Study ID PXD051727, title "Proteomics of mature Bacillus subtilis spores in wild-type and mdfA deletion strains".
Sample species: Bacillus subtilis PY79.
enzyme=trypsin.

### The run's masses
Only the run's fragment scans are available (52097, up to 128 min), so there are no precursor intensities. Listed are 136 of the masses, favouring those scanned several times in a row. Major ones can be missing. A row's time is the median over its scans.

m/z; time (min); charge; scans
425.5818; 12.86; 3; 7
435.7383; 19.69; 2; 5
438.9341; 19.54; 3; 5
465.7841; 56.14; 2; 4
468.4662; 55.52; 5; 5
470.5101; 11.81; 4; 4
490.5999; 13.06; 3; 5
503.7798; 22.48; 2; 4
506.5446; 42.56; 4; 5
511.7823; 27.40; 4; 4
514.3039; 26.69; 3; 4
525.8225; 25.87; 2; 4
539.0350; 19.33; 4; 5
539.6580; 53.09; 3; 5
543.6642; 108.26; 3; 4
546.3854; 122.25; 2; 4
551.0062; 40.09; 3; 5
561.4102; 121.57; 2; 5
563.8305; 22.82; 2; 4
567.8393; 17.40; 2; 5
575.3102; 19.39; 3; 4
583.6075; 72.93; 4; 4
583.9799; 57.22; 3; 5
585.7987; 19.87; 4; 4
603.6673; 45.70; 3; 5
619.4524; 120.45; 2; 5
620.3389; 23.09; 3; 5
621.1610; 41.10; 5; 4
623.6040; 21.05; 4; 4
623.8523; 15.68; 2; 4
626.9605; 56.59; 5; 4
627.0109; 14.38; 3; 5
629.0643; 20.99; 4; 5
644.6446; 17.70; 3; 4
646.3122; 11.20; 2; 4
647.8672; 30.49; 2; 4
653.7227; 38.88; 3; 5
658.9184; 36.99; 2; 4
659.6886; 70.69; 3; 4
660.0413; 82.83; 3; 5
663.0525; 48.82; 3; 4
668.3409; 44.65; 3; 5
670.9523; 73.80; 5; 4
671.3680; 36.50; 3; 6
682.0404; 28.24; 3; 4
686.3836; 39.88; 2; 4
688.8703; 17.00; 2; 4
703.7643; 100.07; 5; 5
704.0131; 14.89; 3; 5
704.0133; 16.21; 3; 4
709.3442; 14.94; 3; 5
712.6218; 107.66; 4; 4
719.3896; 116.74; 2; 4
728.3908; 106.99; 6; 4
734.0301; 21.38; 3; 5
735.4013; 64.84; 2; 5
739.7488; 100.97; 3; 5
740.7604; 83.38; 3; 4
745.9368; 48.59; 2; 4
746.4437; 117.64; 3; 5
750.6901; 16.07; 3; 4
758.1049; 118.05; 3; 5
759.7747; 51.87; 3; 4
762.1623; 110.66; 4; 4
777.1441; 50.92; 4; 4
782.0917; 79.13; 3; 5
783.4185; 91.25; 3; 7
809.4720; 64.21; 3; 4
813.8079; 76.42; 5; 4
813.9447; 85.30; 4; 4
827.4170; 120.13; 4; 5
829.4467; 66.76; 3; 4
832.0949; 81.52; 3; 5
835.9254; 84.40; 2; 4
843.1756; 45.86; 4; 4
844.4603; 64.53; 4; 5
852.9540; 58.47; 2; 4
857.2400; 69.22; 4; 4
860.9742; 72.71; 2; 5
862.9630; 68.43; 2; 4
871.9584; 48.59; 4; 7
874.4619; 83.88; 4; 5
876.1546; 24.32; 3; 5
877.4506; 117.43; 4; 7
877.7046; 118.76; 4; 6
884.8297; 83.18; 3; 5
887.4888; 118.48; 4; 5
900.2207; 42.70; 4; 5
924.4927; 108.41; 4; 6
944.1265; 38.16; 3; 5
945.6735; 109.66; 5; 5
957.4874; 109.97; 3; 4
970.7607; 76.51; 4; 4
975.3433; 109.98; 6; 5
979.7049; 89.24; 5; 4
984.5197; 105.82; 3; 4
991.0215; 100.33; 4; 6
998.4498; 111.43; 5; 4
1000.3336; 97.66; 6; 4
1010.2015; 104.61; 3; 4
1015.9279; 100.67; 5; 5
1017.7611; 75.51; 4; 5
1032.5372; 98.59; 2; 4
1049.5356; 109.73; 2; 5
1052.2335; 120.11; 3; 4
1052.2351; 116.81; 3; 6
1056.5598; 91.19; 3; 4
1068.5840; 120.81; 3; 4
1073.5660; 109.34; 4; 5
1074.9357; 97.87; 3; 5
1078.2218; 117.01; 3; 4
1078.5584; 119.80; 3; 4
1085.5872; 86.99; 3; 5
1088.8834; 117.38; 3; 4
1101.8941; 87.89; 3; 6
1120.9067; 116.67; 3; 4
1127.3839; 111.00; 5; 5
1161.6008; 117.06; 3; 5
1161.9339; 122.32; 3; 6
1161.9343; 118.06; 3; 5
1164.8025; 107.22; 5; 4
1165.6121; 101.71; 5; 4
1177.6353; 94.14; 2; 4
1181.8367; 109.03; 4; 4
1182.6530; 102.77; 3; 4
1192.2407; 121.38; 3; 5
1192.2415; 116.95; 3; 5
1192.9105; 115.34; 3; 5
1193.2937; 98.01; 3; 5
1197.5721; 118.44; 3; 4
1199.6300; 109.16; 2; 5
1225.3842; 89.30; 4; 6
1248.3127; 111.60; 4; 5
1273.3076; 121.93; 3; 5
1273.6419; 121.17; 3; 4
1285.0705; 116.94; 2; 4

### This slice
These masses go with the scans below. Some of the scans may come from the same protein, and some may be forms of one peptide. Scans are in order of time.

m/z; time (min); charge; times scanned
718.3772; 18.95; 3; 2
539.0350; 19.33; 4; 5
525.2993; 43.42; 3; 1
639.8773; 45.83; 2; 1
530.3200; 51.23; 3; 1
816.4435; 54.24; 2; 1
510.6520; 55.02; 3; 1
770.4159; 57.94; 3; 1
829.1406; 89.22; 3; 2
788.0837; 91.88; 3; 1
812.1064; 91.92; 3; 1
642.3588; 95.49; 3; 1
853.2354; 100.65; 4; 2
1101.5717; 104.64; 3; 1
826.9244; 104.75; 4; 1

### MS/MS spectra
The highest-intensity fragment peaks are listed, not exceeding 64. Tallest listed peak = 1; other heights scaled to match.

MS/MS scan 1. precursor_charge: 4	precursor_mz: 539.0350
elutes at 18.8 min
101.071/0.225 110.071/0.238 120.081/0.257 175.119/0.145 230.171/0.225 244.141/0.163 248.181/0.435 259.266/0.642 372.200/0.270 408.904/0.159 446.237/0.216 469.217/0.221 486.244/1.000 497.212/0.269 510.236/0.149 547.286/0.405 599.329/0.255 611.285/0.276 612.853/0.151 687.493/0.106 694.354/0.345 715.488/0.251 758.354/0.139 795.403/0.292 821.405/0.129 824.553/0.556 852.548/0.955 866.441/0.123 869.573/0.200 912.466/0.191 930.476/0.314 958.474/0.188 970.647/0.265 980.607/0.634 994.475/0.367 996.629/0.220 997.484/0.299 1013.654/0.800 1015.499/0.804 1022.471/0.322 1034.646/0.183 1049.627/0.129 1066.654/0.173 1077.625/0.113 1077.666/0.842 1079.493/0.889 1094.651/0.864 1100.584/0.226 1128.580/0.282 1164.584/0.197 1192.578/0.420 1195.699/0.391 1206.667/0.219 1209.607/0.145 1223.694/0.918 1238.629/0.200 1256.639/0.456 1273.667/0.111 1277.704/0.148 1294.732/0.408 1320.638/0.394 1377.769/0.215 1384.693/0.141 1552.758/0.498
Interpreted peaks:
imm. Q 101.071
imm. H 110.071
imm. F 120.081
y1 175.119
tag ion 230.171
y4-CH4SO 446.237
y4 510.236
y5-CH4SO 547.286
y5 611.285
a2 687.493
y6-CH4SO 694.354
b2 715.488
y6 758.354
y7-CH4SO 795.403
a3 824.553
b3 852.548
y8-CH4SO 866.441
b12-H2O(2+) 930.476
b4 980.607
a5 1066.654
b5-NH3 1077.625
b5 1094.651
a6 1195.699
b6-NH3 1206.667
b6 1223.694
b7-NH3 1277.704
b7 1294.732
b8-H2O 1377.769
First choice: [+229.1629]-QK[+229.1629]HQNEATFTSM[+15.9949]TR [99%]
Protein: Uncharacterized protein YpqA (ypqA, P50836)

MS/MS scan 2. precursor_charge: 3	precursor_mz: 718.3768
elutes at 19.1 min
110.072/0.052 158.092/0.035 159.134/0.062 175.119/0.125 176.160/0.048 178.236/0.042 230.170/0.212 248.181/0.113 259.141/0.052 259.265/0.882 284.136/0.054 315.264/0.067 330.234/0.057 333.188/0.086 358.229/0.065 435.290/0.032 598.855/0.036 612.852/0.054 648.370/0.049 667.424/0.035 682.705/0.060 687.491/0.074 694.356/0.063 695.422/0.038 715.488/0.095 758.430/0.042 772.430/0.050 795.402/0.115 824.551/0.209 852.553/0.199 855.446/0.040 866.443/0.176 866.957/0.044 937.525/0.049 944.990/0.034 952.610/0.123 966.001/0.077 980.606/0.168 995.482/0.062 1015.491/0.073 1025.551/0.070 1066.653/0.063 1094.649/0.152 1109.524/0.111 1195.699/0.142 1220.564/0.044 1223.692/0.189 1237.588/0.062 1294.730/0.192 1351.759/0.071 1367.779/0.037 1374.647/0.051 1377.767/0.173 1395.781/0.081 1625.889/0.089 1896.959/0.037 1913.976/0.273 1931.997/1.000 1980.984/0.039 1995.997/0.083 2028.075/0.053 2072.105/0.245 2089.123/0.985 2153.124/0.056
Same neutral mass as scan 1, at another charge and at about the same time. Recurring here: scan 1's b2, b3, b4, b5, b6, b7 and y1.
Interpreted peaks:
imm. H 110.072
y1-NH3 158.092
y1 175.119
tag ion 230.170
y2-NH3 259.141
a1 330.234
b1 358.229
a2 687.491
y6-CH4SO 694.356
b2 715.488
y7-CH4SO 795.402
a3 824.551
b3 852.553
y8-CH4SO 866.443
a4 952.610
b4 980.606
y9-CH4SO 995.482
a5 1066.653
b5 1094.649
y10-CH4SO 1109.524
a6 1195.699
b6 1223.692
y11-CH4SO 1237.588
b7 1294.730
a8 1367.779
y12-CH4SO 1374.647
b8-H2O 1377.767
b8 1395.781
b10-H2O 1625.889
precursor 2153.124
First choice: [+229.1629]-QK[+229.1629]HQNEATFTSM[+15.9949]TR [99%]
Protein: Uncharacterized protein YpqA (ypqA, P50836)

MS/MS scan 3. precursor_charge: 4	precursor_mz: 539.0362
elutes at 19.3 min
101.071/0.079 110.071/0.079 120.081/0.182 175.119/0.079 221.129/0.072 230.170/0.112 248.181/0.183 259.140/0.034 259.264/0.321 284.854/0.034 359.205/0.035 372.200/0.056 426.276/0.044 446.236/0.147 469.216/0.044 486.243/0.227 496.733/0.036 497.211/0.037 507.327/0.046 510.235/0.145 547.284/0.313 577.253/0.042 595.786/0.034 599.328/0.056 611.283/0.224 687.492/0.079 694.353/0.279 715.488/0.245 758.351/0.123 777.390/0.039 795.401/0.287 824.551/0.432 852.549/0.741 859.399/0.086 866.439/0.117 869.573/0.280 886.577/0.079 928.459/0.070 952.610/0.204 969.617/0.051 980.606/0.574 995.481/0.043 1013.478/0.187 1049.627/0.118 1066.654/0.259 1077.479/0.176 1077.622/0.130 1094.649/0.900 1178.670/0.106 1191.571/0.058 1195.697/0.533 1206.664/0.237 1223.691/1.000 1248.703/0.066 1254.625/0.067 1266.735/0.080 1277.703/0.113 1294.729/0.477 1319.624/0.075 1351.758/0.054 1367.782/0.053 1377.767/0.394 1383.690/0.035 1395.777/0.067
The same precursor as scan 1. The peaks in common include scan 1's b4, b5, b6, b7, y1, y4, y5 and y6.
Interpreted peaks:
imm. Q 101.071
imm. H 110.071
imm. F 120.081
y1 175.119
tag ion 230.170
y2-NH3 259.140
b3(3+) 284.854
y3-CH4SO 359.205
y4-CH4SO 446.236
y4 510.235
y5-CH4SO 547.284
y5 611.283
a2 687.492
y6-CH4SO 694.353
b2 715.488
y6 758.351
y7-CH4SO 795.401
a3 824.551
b3 852.549
y7 859.399
y8-CH4SO 866.439
a4 952.610
b4 980.606
y9-CH4SO 995.481
a5 1066.654
b5-NH3 1077.622
b5 1094.649
a6 1195.697
b6-NH3 1206.664
b6 1223.691
a7 1266.735
b7-NH3 1277.703
b7 1294.729
a8 1367.782
b8-H2O 1377.767
b8 1395.777
First choice: [+229.1629]-QK[+229.1629]HQNEATFTSM[+15.9949]TR [99%]
Protein: Uncharacterized protein YpqA (ypqA, P50836)

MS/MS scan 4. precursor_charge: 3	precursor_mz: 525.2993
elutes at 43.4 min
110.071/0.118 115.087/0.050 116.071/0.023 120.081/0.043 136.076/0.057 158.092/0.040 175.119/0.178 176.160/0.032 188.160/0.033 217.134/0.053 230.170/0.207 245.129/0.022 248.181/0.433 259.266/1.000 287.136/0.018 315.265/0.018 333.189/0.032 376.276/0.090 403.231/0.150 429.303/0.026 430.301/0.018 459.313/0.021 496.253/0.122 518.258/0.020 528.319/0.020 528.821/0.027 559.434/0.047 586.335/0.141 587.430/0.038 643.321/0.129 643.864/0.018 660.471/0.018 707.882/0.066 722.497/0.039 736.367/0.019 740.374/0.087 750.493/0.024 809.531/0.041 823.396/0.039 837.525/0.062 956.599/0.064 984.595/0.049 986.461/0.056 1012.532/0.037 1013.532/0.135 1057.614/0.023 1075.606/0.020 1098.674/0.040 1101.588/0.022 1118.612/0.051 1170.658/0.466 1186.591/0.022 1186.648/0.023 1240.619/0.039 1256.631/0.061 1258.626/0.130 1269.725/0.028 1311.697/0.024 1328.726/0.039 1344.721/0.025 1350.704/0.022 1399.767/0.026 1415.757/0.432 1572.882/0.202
Interpreted peaks:
imm. F 120.081
imm. Y 136.076
y1-NH3 158.092
y1 175.119
tag ion 230.170
y2-NH3 287.136
y3 403.231
y4 518.258
b5(2+) 528.319
b5(2+) iso1 528.821
a1 559.434
b1 587.430
a2 722.497
y6 736.367
b2 750.493
a3 809.531
y7 823.396
b3 837.525
a4 956.599
b4 984.595
y8 986.461
b6 1170.658
b7 1269.725
precursor 1572.882
First choice: [+229.1629]-K[+229.1629]YSFADVER isolated at M+1 [99%]
Protein: HTH-type transcriptional regulator TnrA (tnrA, Q45666)

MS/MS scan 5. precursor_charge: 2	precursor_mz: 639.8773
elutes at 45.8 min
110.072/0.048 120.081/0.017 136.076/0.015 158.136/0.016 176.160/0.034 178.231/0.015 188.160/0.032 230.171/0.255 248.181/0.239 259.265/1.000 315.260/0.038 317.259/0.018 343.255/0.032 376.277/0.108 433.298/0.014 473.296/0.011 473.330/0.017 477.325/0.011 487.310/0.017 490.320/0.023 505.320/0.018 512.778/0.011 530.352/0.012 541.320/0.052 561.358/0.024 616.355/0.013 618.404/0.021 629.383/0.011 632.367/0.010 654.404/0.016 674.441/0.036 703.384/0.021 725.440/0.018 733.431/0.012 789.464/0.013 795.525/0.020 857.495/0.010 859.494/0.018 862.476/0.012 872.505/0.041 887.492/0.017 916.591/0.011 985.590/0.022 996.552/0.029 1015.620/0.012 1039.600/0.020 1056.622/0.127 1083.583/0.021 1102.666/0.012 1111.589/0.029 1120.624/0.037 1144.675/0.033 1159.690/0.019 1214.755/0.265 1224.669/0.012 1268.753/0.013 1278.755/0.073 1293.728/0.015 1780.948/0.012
Interpreted peaks:
tag ion 230.171
a1 315.260
b1 343.255
y1 376.277
y2-NH3 473.296
y2 490.320
b3-CH4SO 541.320
y3 561.358
b4-CH4SO 654.404
y4 674.441
b5-CH4SO 725.440
y5 789.464
y6-CH4SO 872.505
precursor 1278.755
First choice: [+229.1629]-LM[+15.9949]DIANK[+229.1629] [90%]
Protein: HTH-type transcriptional regulator TnrA (tnrA, Q45666)

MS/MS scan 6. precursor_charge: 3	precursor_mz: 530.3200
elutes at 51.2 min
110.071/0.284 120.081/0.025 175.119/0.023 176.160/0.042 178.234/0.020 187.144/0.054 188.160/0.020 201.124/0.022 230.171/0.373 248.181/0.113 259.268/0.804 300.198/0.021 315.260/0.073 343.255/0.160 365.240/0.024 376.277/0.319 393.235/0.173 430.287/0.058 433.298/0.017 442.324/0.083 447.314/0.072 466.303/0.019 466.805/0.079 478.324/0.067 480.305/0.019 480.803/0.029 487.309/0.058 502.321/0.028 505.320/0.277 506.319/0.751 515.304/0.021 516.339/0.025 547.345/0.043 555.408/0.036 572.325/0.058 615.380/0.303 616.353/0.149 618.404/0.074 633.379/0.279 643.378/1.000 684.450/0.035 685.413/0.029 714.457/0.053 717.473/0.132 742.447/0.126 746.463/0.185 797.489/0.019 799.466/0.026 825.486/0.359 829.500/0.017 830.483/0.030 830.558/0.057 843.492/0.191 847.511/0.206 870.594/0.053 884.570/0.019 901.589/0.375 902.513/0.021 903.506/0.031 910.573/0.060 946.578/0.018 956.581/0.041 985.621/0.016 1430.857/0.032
Interpreted peaks:
imm. H 110.071
int. VT 201.124
tag ion 230.171
a1 365.240
y1 376.277
b1 393.235
a2 478.324
y2-H2O 487.309
y2 505.320
b2 506.319
a3 615.380
y3-NH3 616.353
y3 633.379
b3 643.378
a4 714.457
b4 742.447
y4 746.463
b5-H2O 825.486
y5-H2O 829.500
y5-NH3 830.483
b5 843.492
y5 847.511
y6 946.578
b6 956.581
First choice: [+229.1629]-YLHVTLQEK[+229.1629] [99%]
Protein: Uncharacterized protein YpqA (ypqA, P50836)

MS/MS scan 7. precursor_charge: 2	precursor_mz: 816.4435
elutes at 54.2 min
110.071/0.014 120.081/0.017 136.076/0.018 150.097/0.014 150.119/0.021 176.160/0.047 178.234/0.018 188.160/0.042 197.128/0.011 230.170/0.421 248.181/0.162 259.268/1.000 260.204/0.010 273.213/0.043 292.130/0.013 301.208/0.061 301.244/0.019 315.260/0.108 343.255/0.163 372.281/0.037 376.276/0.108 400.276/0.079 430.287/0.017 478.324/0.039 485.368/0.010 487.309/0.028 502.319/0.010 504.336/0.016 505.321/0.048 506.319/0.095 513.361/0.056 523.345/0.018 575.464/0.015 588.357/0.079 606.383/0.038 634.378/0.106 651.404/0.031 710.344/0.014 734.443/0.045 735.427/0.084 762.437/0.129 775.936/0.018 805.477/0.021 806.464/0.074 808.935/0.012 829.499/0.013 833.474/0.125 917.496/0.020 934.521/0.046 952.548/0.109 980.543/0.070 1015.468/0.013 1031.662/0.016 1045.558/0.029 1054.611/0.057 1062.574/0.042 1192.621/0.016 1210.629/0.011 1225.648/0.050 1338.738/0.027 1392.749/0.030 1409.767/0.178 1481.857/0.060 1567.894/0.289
Interpreted peaks:
imm. F 120.081
imm. Y 136.076
tag ion 230.170
a1 315.260
b1 343.255
y1 376.276
a2 478.324
y2-H2O 487.309
y2 505.321
b2 506.319
y3-CH4SO 588.357
a3 606.383
b3 634.378
a4 734.443
y4-CH4SO 735.427
b4 762.437
a5 805.477
y5-CH4SO 806.464
b5 833.474
y6-CH4SO 934.521
a6 952.548
b6 980.543
y7-CH4SO 1062.574
b8-CH4SO 1192.621
y8-CH4SO 1225.648
First choice: [+229.1629]-LYQQAFM[+15.9949]EK[+229.1629] [99%]
Protein: Uncharacterized protein YoaR (yoaR, O34611)

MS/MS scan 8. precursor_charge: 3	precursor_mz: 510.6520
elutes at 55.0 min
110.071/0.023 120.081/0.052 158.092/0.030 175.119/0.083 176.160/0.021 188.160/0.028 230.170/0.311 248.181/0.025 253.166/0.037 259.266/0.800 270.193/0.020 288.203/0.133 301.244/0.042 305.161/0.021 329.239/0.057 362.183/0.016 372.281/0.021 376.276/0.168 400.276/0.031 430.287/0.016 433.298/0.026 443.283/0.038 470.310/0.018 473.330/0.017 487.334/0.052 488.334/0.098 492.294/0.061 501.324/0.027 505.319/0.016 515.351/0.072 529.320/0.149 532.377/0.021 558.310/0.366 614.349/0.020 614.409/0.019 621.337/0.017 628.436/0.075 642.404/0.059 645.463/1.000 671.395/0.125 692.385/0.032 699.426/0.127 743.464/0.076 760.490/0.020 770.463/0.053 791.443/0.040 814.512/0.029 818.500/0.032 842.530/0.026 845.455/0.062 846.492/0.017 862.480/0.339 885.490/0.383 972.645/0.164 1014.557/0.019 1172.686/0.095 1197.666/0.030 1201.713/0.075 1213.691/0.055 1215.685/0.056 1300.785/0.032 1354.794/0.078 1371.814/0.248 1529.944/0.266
Interpreted peaks:
tag ion 230.170
int. LR 270.193
a1 301.244
b1 329.239
y1 376.276
y5(2+) 430.287
b2 443.283
y2-NH3 515.351
y2 532.377
b3 558.310
y3-NH3 628.436
y3 645.463
b4 671.395
y4-NH3 743.464
y4 760.490
b5 770.463
y5-NH3 842.530
b6 885.490
y6 972.645
y8 1201.713
precursor 1529.944
First choice: [+229.1629]-VNDIVDLRK[+229.1629] [99%]
Protein: Uncharacterized serine protease YyxA (yyxA, P39668)
Probably co-isolated: [+229.1629]-GIEIGFR, charge 2, m/z 510.81; its peaks: y1 175.119, b2 400.276, y4 492.294, b3 529.320, y5 621.337, b4 642.404, b5 699.426, b6 846.492

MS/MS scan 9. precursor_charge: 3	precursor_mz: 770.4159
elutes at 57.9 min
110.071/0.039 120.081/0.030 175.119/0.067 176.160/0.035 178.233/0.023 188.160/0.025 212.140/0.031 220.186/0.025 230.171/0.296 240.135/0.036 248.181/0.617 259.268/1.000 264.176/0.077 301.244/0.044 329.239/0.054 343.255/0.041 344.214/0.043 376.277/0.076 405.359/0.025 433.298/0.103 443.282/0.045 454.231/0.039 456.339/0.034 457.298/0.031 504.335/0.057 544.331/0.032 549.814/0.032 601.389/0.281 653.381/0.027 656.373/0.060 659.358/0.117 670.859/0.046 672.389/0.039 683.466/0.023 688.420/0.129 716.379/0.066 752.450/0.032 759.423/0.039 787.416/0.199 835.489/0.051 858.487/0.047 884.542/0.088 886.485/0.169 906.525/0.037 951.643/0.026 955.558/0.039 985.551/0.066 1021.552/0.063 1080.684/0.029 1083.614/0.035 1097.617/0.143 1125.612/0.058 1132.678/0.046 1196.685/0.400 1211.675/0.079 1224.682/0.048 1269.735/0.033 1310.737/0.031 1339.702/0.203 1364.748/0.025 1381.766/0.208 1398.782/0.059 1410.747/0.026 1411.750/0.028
Interpreted peaks:
imm. F 120.081
tag ion 230.171
b1 344.214
y1 376.277
y2 433.298
b2 443.282
y3 504.335
b3 544.331
y4 601.389
b4 659.358
y5 688.420
b5 716.379
a6 759.423
b6 787.416
y6 835.489
a7 858.487
b7 886.485
y7 906.525
b8 985.551
y8 1021.552
b10-CH4SO 1125.612
b11-CH4SO 1224.682
b12-CH4SO 1339.702
b13-CH4SO 1410.747
b13-CH4SO iso1 1411.750
First choice: [+229.1629]-NVTN[+0.9840]GAVVM[+15.9949]GVDAFSPAGK[+229.1629] [99%]
Protein: Uncharacterized serine protease YyxA (yyxA, P39668)

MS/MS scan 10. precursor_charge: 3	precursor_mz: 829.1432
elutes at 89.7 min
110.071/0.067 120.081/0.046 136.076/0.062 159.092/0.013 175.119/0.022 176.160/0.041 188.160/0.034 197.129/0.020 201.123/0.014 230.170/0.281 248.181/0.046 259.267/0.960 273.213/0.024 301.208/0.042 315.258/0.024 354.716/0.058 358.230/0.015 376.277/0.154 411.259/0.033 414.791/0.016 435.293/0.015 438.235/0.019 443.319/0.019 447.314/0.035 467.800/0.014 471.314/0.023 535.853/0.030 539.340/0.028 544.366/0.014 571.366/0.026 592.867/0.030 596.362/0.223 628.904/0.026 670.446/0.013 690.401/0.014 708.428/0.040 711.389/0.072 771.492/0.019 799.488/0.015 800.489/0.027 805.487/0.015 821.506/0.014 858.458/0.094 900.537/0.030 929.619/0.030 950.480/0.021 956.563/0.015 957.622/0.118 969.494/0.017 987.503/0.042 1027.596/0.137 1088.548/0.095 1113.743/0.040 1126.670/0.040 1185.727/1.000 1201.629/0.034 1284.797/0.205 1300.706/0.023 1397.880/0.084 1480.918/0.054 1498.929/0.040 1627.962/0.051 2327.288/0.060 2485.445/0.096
Interpreted peaks:
imm. F 120.081
imm. Y 136.076
tag ion 230.170
a1 273.213
b1 301.208
b2 358.230
y1 376.277
b4(2+) 414.791
a3 443.319
b3 471.314
b6(2+) 535.853
y2 539.340
y3 596.362
y4 711.389
b11-H2O(2+) 805.487
y5 858.458
a5 929.619
b5 957.622
y6-H2O 969.494
y6 987.503
y7 1088.548
b7 1185.727
y8 1201.629
b8 1284.797
y9 1300.706
b9 1397.880
b10-H2O 1480.918
b10 1498.929
b11 1627.962
First choice: [+229.1629]-AGLK[+229.1629]ELDVITEFDGYK[+229.1629] [99%]
Protein: Uncharacterized serine protease YyxA (yyxA, P39668)

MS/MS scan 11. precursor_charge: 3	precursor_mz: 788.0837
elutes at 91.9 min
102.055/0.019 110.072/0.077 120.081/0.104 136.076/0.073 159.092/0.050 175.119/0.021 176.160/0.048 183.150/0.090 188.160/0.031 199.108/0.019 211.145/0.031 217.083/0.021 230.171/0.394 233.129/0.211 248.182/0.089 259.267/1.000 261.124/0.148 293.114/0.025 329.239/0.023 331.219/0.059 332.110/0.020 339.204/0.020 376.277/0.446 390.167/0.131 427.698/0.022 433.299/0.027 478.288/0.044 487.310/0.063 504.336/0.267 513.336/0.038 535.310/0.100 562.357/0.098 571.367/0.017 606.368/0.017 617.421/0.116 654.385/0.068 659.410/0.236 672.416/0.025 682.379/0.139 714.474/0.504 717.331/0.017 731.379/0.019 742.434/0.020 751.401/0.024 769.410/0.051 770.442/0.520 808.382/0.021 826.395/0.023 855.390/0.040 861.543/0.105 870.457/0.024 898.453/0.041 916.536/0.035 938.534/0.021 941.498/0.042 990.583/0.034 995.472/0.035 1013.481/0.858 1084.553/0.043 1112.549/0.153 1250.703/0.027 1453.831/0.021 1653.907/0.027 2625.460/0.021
Interpreted peaks:
imm. E 102.055
imm. F 120.081
imm. Y 136.076
int. PI-CO 183.150
int. PI 211.145
int. SE 217.083
tag ion 230.171
int. PY-CO 233.129
int. PY 261.124
int. YE 293.114
b1 331.219
int. SED 332.110
int. PIQ 339.204
y1 376.277
int. PYE 390.167
b2 478.288
y2-NH3 487.310
y2 504.336
b3 535.310
y3 617.421
a4 654.385
b4 682.379
y4 714.474
b5-H2O 751.401
b5 769.410
y5 861.543
a6 870.457
b6 898.453
y6 990.583
b7-H2O 995.472
b7 1013.481
a8 1084.553
b8 1112.549
y8 1250.703
First choice: [+229.1629]-TFGFSEDVPYEFPIQK[+229.1629] [99%]
Protein: Penicillin-binding protein 3 (pbpC, P42971)

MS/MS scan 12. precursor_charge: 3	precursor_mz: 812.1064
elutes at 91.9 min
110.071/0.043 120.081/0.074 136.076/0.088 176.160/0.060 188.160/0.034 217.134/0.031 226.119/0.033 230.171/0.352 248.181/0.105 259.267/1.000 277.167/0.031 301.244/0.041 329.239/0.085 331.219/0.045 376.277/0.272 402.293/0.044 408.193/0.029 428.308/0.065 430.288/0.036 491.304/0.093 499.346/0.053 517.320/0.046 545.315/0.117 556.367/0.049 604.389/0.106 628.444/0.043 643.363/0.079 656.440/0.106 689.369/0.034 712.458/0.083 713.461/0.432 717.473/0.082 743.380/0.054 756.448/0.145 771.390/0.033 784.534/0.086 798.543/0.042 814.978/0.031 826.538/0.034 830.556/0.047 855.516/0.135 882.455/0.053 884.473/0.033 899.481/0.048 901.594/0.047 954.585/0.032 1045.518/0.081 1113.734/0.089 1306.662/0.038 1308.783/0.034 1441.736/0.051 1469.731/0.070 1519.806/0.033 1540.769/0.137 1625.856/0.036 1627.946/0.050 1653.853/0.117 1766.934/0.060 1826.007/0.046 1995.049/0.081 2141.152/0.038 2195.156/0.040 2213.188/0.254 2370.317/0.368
Interpreted peaks:
imm. F 120.081
imm. Y 136.076
tag ion 230.171
b1 331.219
y1 376.277
a2 402.293
b2 430.288
y2 491.304
a3 517.320
b3 545.315
y3 604.389
y4 717.473
b5-CH4SO 743.380
y5 830.556
b6-CH4SO 899.481
y6 901.594
b9-CH4SO 1306.662
y9 1308.783
b10-CH4SO 1469.731
b11-CH4SO 1540.769
y11 1627.946
b12-CH4SO 1653.853
b13-CH4SO 1766.934
y13-CH4SO 1826.007
b15-CH4SO 1995.049
First choice: [+229.1629]-TVDM[+15.9949]DRYPFYALLIDK[+229.1629] [99%]
Protein: Uncharacterized protein YhaI (yhaI, O07517)

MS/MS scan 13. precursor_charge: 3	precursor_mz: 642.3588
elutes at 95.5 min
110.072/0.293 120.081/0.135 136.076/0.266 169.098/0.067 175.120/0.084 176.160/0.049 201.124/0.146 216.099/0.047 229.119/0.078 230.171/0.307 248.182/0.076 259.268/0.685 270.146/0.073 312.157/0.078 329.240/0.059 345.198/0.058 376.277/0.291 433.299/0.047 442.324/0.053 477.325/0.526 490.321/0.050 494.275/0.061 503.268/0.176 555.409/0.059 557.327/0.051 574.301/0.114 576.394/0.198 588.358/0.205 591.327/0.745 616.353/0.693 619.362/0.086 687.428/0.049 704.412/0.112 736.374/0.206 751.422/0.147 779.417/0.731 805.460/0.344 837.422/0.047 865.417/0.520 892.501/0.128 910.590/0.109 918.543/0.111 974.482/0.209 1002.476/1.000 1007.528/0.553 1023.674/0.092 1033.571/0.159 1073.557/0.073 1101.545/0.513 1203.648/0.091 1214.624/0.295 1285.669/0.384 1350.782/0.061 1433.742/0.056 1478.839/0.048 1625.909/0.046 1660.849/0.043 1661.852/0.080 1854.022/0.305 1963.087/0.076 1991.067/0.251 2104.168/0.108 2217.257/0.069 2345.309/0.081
Interpreted peaks:
imm. F 120.081
imm. Y 136.076
y1 175.120
tag ion 230.171
int. PAT 270.146
b1 345.198
y4 494.275
b3 503.268
y5-NH3 574.301
a4 588.358
y5 591.327
b4 616.353
y6 704.412
a5 751.422
b5 779.417
y7 805.460
b6 892.501
y8 918.543
b7 1007.528
y9 1033.571
b9-H2O 1203.648
First choice: [+229.1629]-DTGLYIDITIPATFR [99%]
Protein: Uncharacterized protein YpqA (ypqA, P50836)

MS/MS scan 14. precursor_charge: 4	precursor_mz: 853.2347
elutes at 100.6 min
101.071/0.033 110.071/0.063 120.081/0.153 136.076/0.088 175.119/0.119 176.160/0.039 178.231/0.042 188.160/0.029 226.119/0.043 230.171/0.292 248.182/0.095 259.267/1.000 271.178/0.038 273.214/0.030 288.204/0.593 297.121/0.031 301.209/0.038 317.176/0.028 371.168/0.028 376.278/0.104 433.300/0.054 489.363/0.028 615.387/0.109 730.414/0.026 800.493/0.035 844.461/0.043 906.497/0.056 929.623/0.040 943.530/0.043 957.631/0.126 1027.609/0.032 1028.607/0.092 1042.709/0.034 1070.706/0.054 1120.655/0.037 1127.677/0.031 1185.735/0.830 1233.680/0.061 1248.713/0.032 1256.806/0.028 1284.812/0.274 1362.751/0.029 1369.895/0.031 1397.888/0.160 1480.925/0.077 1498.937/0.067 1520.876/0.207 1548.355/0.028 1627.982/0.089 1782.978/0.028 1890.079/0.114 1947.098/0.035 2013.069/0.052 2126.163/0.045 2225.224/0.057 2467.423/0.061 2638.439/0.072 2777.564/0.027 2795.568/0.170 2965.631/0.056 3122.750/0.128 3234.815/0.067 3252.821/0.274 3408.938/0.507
Relative to scan 10, this peptide measures about 924.50 Da heavier. The peaks in common include scan 10's b1, b7, b8, b9, b10 and b11. Moved by the same mass: that scan's y3 to 1520.876 (y11 here), y5 to 1782.978 (y13 here), y7 to 2013.069 (y15 here), y8 to 2126.163 (y16 here), y9 to 2225.224 (y17 here).
Interpreted peaks:
imm. F 120.081
imm. Y 136.076
y1 175.119
tag ion 230.171
y2-NH3 271.178
a1 273.214
y2 288.204
b1 301.209
y5 615.387
y6 730.414
y7 844.461
y8 943.530
a6 1042.709
b6 1070.706
b7 1185.735
a8 1256.806
b8 1284.812
a9 1369.895
b9 1397.888
b10-H2O 1480.925
b10 1498.937
y11 1520.876
b11 1627.982
y13 1782.978
b13 1890.079
b14 1947.098
y15 2013.069
y16 2126.163
y17 2225.224
b16 2467.423
b19-H2O 2777.564
b19 2795.568
b22 3122.750
First choice: [+229.1629]-AGLK[+229.1629]ELDVITEFDGYK[+229.1629]VNDIVDLR [99%]
Protein: Uncharacterized serine protease YyxA (yyxA, P39668)

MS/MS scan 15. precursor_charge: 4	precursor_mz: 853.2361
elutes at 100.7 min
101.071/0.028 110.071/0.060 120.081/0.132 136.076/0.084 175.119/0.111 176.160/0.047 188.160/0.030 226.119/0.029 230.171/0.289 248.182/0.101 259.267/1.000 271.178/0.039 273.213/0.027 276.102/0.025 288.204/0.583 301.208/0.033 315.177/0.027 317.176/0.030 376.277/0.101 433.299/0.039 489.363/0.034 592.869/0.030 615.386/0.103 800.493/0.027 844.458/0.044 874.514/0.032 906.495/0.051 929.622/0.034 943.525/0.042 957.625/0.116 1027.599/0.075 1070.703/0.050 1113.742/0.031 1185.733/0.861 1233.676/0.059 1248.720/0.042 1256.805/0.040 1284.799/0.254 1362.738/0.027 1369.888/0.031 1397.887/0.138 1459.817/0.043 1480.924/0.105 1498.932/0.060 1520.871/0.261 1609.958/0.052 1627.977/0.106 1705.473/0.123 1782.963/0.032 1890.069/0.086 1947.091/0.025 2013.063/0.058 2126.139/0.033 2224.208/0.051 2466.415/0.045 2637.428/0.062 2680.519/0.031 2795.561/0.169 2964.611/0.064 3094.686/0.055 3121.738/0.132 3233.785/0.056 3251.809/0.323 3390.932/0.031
The same precursor as scan 14 and at about the same time. Recurring here: that scan's y2, y5, y7, y8, y11, y13, y15 and y16.
Interpreted peaks:
imm. F 120.081
imm. Y 136.076
y1 175.119
tag ion 230.171
y2-NH3 271.178
a1 273.213
y2 288.204
b1 301.208
y5 615.386
y7 844.458
a5 929.622
y8 943.525
b5 957.625
b6 1070.703
b7 1185.733
a8 1256.805
b8 1284.799
a9 1369.888
b9 1397.887
b10-H2O 1480.924
b10 1498.932
y11 1520.871
b11-H2O 1609.958
b11 1627.977
precursor(2+) 1705.473
y13 1782.963
b13 1890.069
b14 1947.091
y15 2013.063
y16 2126.139
b18 2680.519
b19 2795.561
First choice: [+229.1629]-AGLK[+229.1629]ELDVITEFDGYK[+229.1629]VNDIVDLR [99%]
Protein: Uncharacterized serine protease YyxA (yyxA, P39668)

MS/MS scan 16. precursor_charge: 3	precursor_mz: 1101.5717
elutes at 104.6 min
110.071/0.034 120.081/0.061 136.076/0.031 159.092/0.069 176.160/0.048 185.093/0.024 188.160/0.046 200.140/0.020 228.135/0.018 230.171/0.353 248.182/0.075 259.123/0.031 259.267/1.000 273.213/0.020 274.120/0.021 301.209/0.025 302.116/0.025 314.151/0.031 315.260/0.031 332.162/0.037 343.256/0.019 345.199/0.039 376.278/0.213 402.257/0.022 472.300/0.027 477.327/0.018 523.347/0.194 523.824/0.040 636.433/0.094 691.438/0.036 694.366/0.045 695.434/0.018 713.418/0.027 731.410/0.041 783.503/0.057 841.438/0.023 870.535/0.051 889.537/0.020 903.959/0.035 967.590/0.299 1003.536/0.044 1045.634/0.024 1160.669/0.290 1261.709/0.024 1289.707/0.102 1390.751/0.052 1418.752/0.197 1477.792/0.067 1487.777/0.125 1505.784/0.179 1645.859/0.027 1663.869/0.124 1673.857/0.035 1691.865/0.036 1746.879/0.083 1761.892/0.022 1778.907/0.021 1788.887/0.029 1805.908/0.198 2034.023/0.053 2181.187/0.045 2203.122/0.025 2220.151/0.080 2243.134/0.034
Interpreted peaks:
imm. F 120.081
imm. W 159.092
int. PS 185.093
int. NI-CO 200.140
int. NI 228.135
tag ion 230.171
int. SW 274.120
int. DW 302.116
int. PSF-H2O 314.151
a1 315.260
int. PSF 332.162
b1 343.256
y1 376.278
b2 472.300
y2 523.347
y3 636.433
y4 783.503
y5 870.535
y6 967.590
b5 1045.634
b6 1160.669
a7 1261.709
b7 1289.707
a8 1390.751
b8 1418.752
a9 1477.792
b9-H2O 1487.777
b9 1505.784
a10 1663.869
b10-H2O 1673.857
b10 1691.865
y12-H2O 1778.907
b11-NH3 1788.887
b11 1805.908
b13 2034.023
First choice: [+229.1629]-LEK[+229.1629]TDDEESWNIDWDPSFIFK[+229.1629] isolated at M+1 [99%]
Protein: Penicillin-binding protein 3 (pbpC, P42971)

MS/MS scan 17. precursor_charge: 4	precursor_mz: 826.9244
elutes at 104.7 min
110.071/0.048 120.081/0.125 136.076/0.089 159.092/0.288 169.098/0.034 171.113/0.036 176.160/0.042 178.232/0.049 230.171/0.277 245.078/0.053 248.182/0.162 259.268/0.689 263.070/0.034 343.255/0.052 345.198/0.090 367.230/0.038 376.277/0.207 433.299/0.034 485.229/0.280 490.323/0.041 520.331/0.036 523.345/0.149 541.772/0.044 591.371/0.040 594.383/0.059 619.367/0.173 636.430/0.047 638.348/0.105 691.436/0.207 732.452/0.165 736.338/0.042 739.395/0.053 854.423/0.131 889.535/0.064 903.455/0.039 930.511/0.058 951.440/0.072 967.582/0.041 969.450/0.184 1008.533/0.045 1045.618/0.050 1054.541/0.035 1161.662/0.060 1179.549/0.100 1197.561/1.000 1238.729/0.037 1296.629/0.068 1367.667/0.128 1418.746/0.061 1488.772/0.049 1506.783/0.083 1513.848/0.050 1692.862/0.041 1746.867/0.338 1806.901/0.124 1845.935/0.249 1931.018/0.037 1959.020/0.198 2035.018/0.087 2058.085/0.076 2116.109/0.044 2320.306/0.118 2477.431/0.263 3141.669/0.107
Interpreted peaks:
imm. F 120.081
imm. W 159.092
tag ion 230.171
b1 343.255
y1 376.277
y2 523.345
y3 636.430
y6 967.582
b8 1418.746
b11 1806.901
First choice: [+229.1629]-LEK[+229.1629]TDDEESWN[+0.9840]IDWDPSFIFK[+229.1629] isolated at M+2 [70%]; [+229.1629]-LEK[+229.1629]TDDEESWNIDWDPSFIFK[+229.1629] isolated at M+3 [20%]
Deamidation and a 13C precursor both add about 1 Da.
Protein: Penicillin-binding protein 3 (pbpC, P42971)

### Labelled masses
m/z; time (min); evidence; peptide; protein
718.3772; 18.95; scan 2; [+229.1629]-QK[+229.1629]HQNEATFTSM[+15.9949]TR; ypqA
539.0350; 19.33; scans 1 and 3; [+229.1629]-QK[+229.1629]HQNEATFTSM[+15.9949]TR; ypqA
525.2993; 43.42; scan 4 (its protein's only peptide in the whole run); [+229.1629]-K[+229.1629]YSFADVER isolated at M+1; tnrA (rests on one peptide)
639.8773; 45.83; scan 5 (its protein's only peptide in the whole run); [+229.1629]-LM[+15.9949]DIANK[+229.1629]; tnrA (rests on one peptide)
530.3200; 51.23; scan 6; [+229.1629]-YLHVTLQEK[+229.1629]; ypqA
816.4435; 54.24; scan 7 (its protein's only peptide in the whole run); [+229.1629]-LYQQAFM[+15.9949]EK[+229.1629]; yoaR (rests on one peptide)
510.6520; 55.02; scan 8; [+229.1629]-VNDIVDLRK[+229.1629]; yyxA
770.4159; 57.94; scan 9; [+229.1629]-NVTN[+0.9840]GAVVM[+15.9949]GVDAFSPAGK[+229.1629]; yyxA
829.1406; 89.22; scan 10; [+229.1629]-AGLK[+229.1629]ELDVITEFDGYK[+229.1629]; yyxA
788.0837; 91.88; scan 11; [+229.1629]-TFGFSEDVPYEFPIQK[+229.1629]; pbpC
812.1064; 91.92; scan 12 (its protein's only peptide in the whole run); [+229.1629]-TVDM[+15.9949]DRYPFYALLIDK[+229.1629]; yhaI (rests on one peptide)
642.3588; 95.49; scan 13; [+229.1629]-DTGLYIDITIPATFR; ypqA
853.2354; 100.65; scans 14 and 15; [+229.1629]-AGLK[+229.1629]ELDVITEFDGYK[+229.1629]VNDIVDLR; yyxA
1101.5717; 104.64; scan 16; [+229.1629]-LEK[+229.1629]TDDEESWNIDWDPSFIFK[+229.1629] isolated at M+1; pbpC
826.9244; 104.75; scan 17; [+229.1629]-LEK[+229.1629]TDDEESWN[+0.9840]IDWDPSFIFK[+229.1629] isolated at M+2 (uncertain); pbpC

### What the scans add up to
- Scans 1, 2, 3, 6 and 13: 3 peptides of Uncharacterized protein YpqA (ypqA, P50836). These scans cover residues 59-73 and 85-107 of its 139 residues.
- Scans 4 and 5: 2 peptides of HTH-type transcriptional regulator TnrA (tnrA, Q45666). These scans cover residues 50-65 of its 110 residues.
- Scans 8, 9, 10, 14 and 15: 4 peptides of Uncharacterized serine protease YyxA (yyxA, P39668). These scans cover residues 321-364 of its 400 residues.
- Scans 11, 16 and 17: 2 peptides of Penicillin-binding protein 3 (pbpC, P42971). These scans cover residues 122-142 and 492-507 of its 668 residues.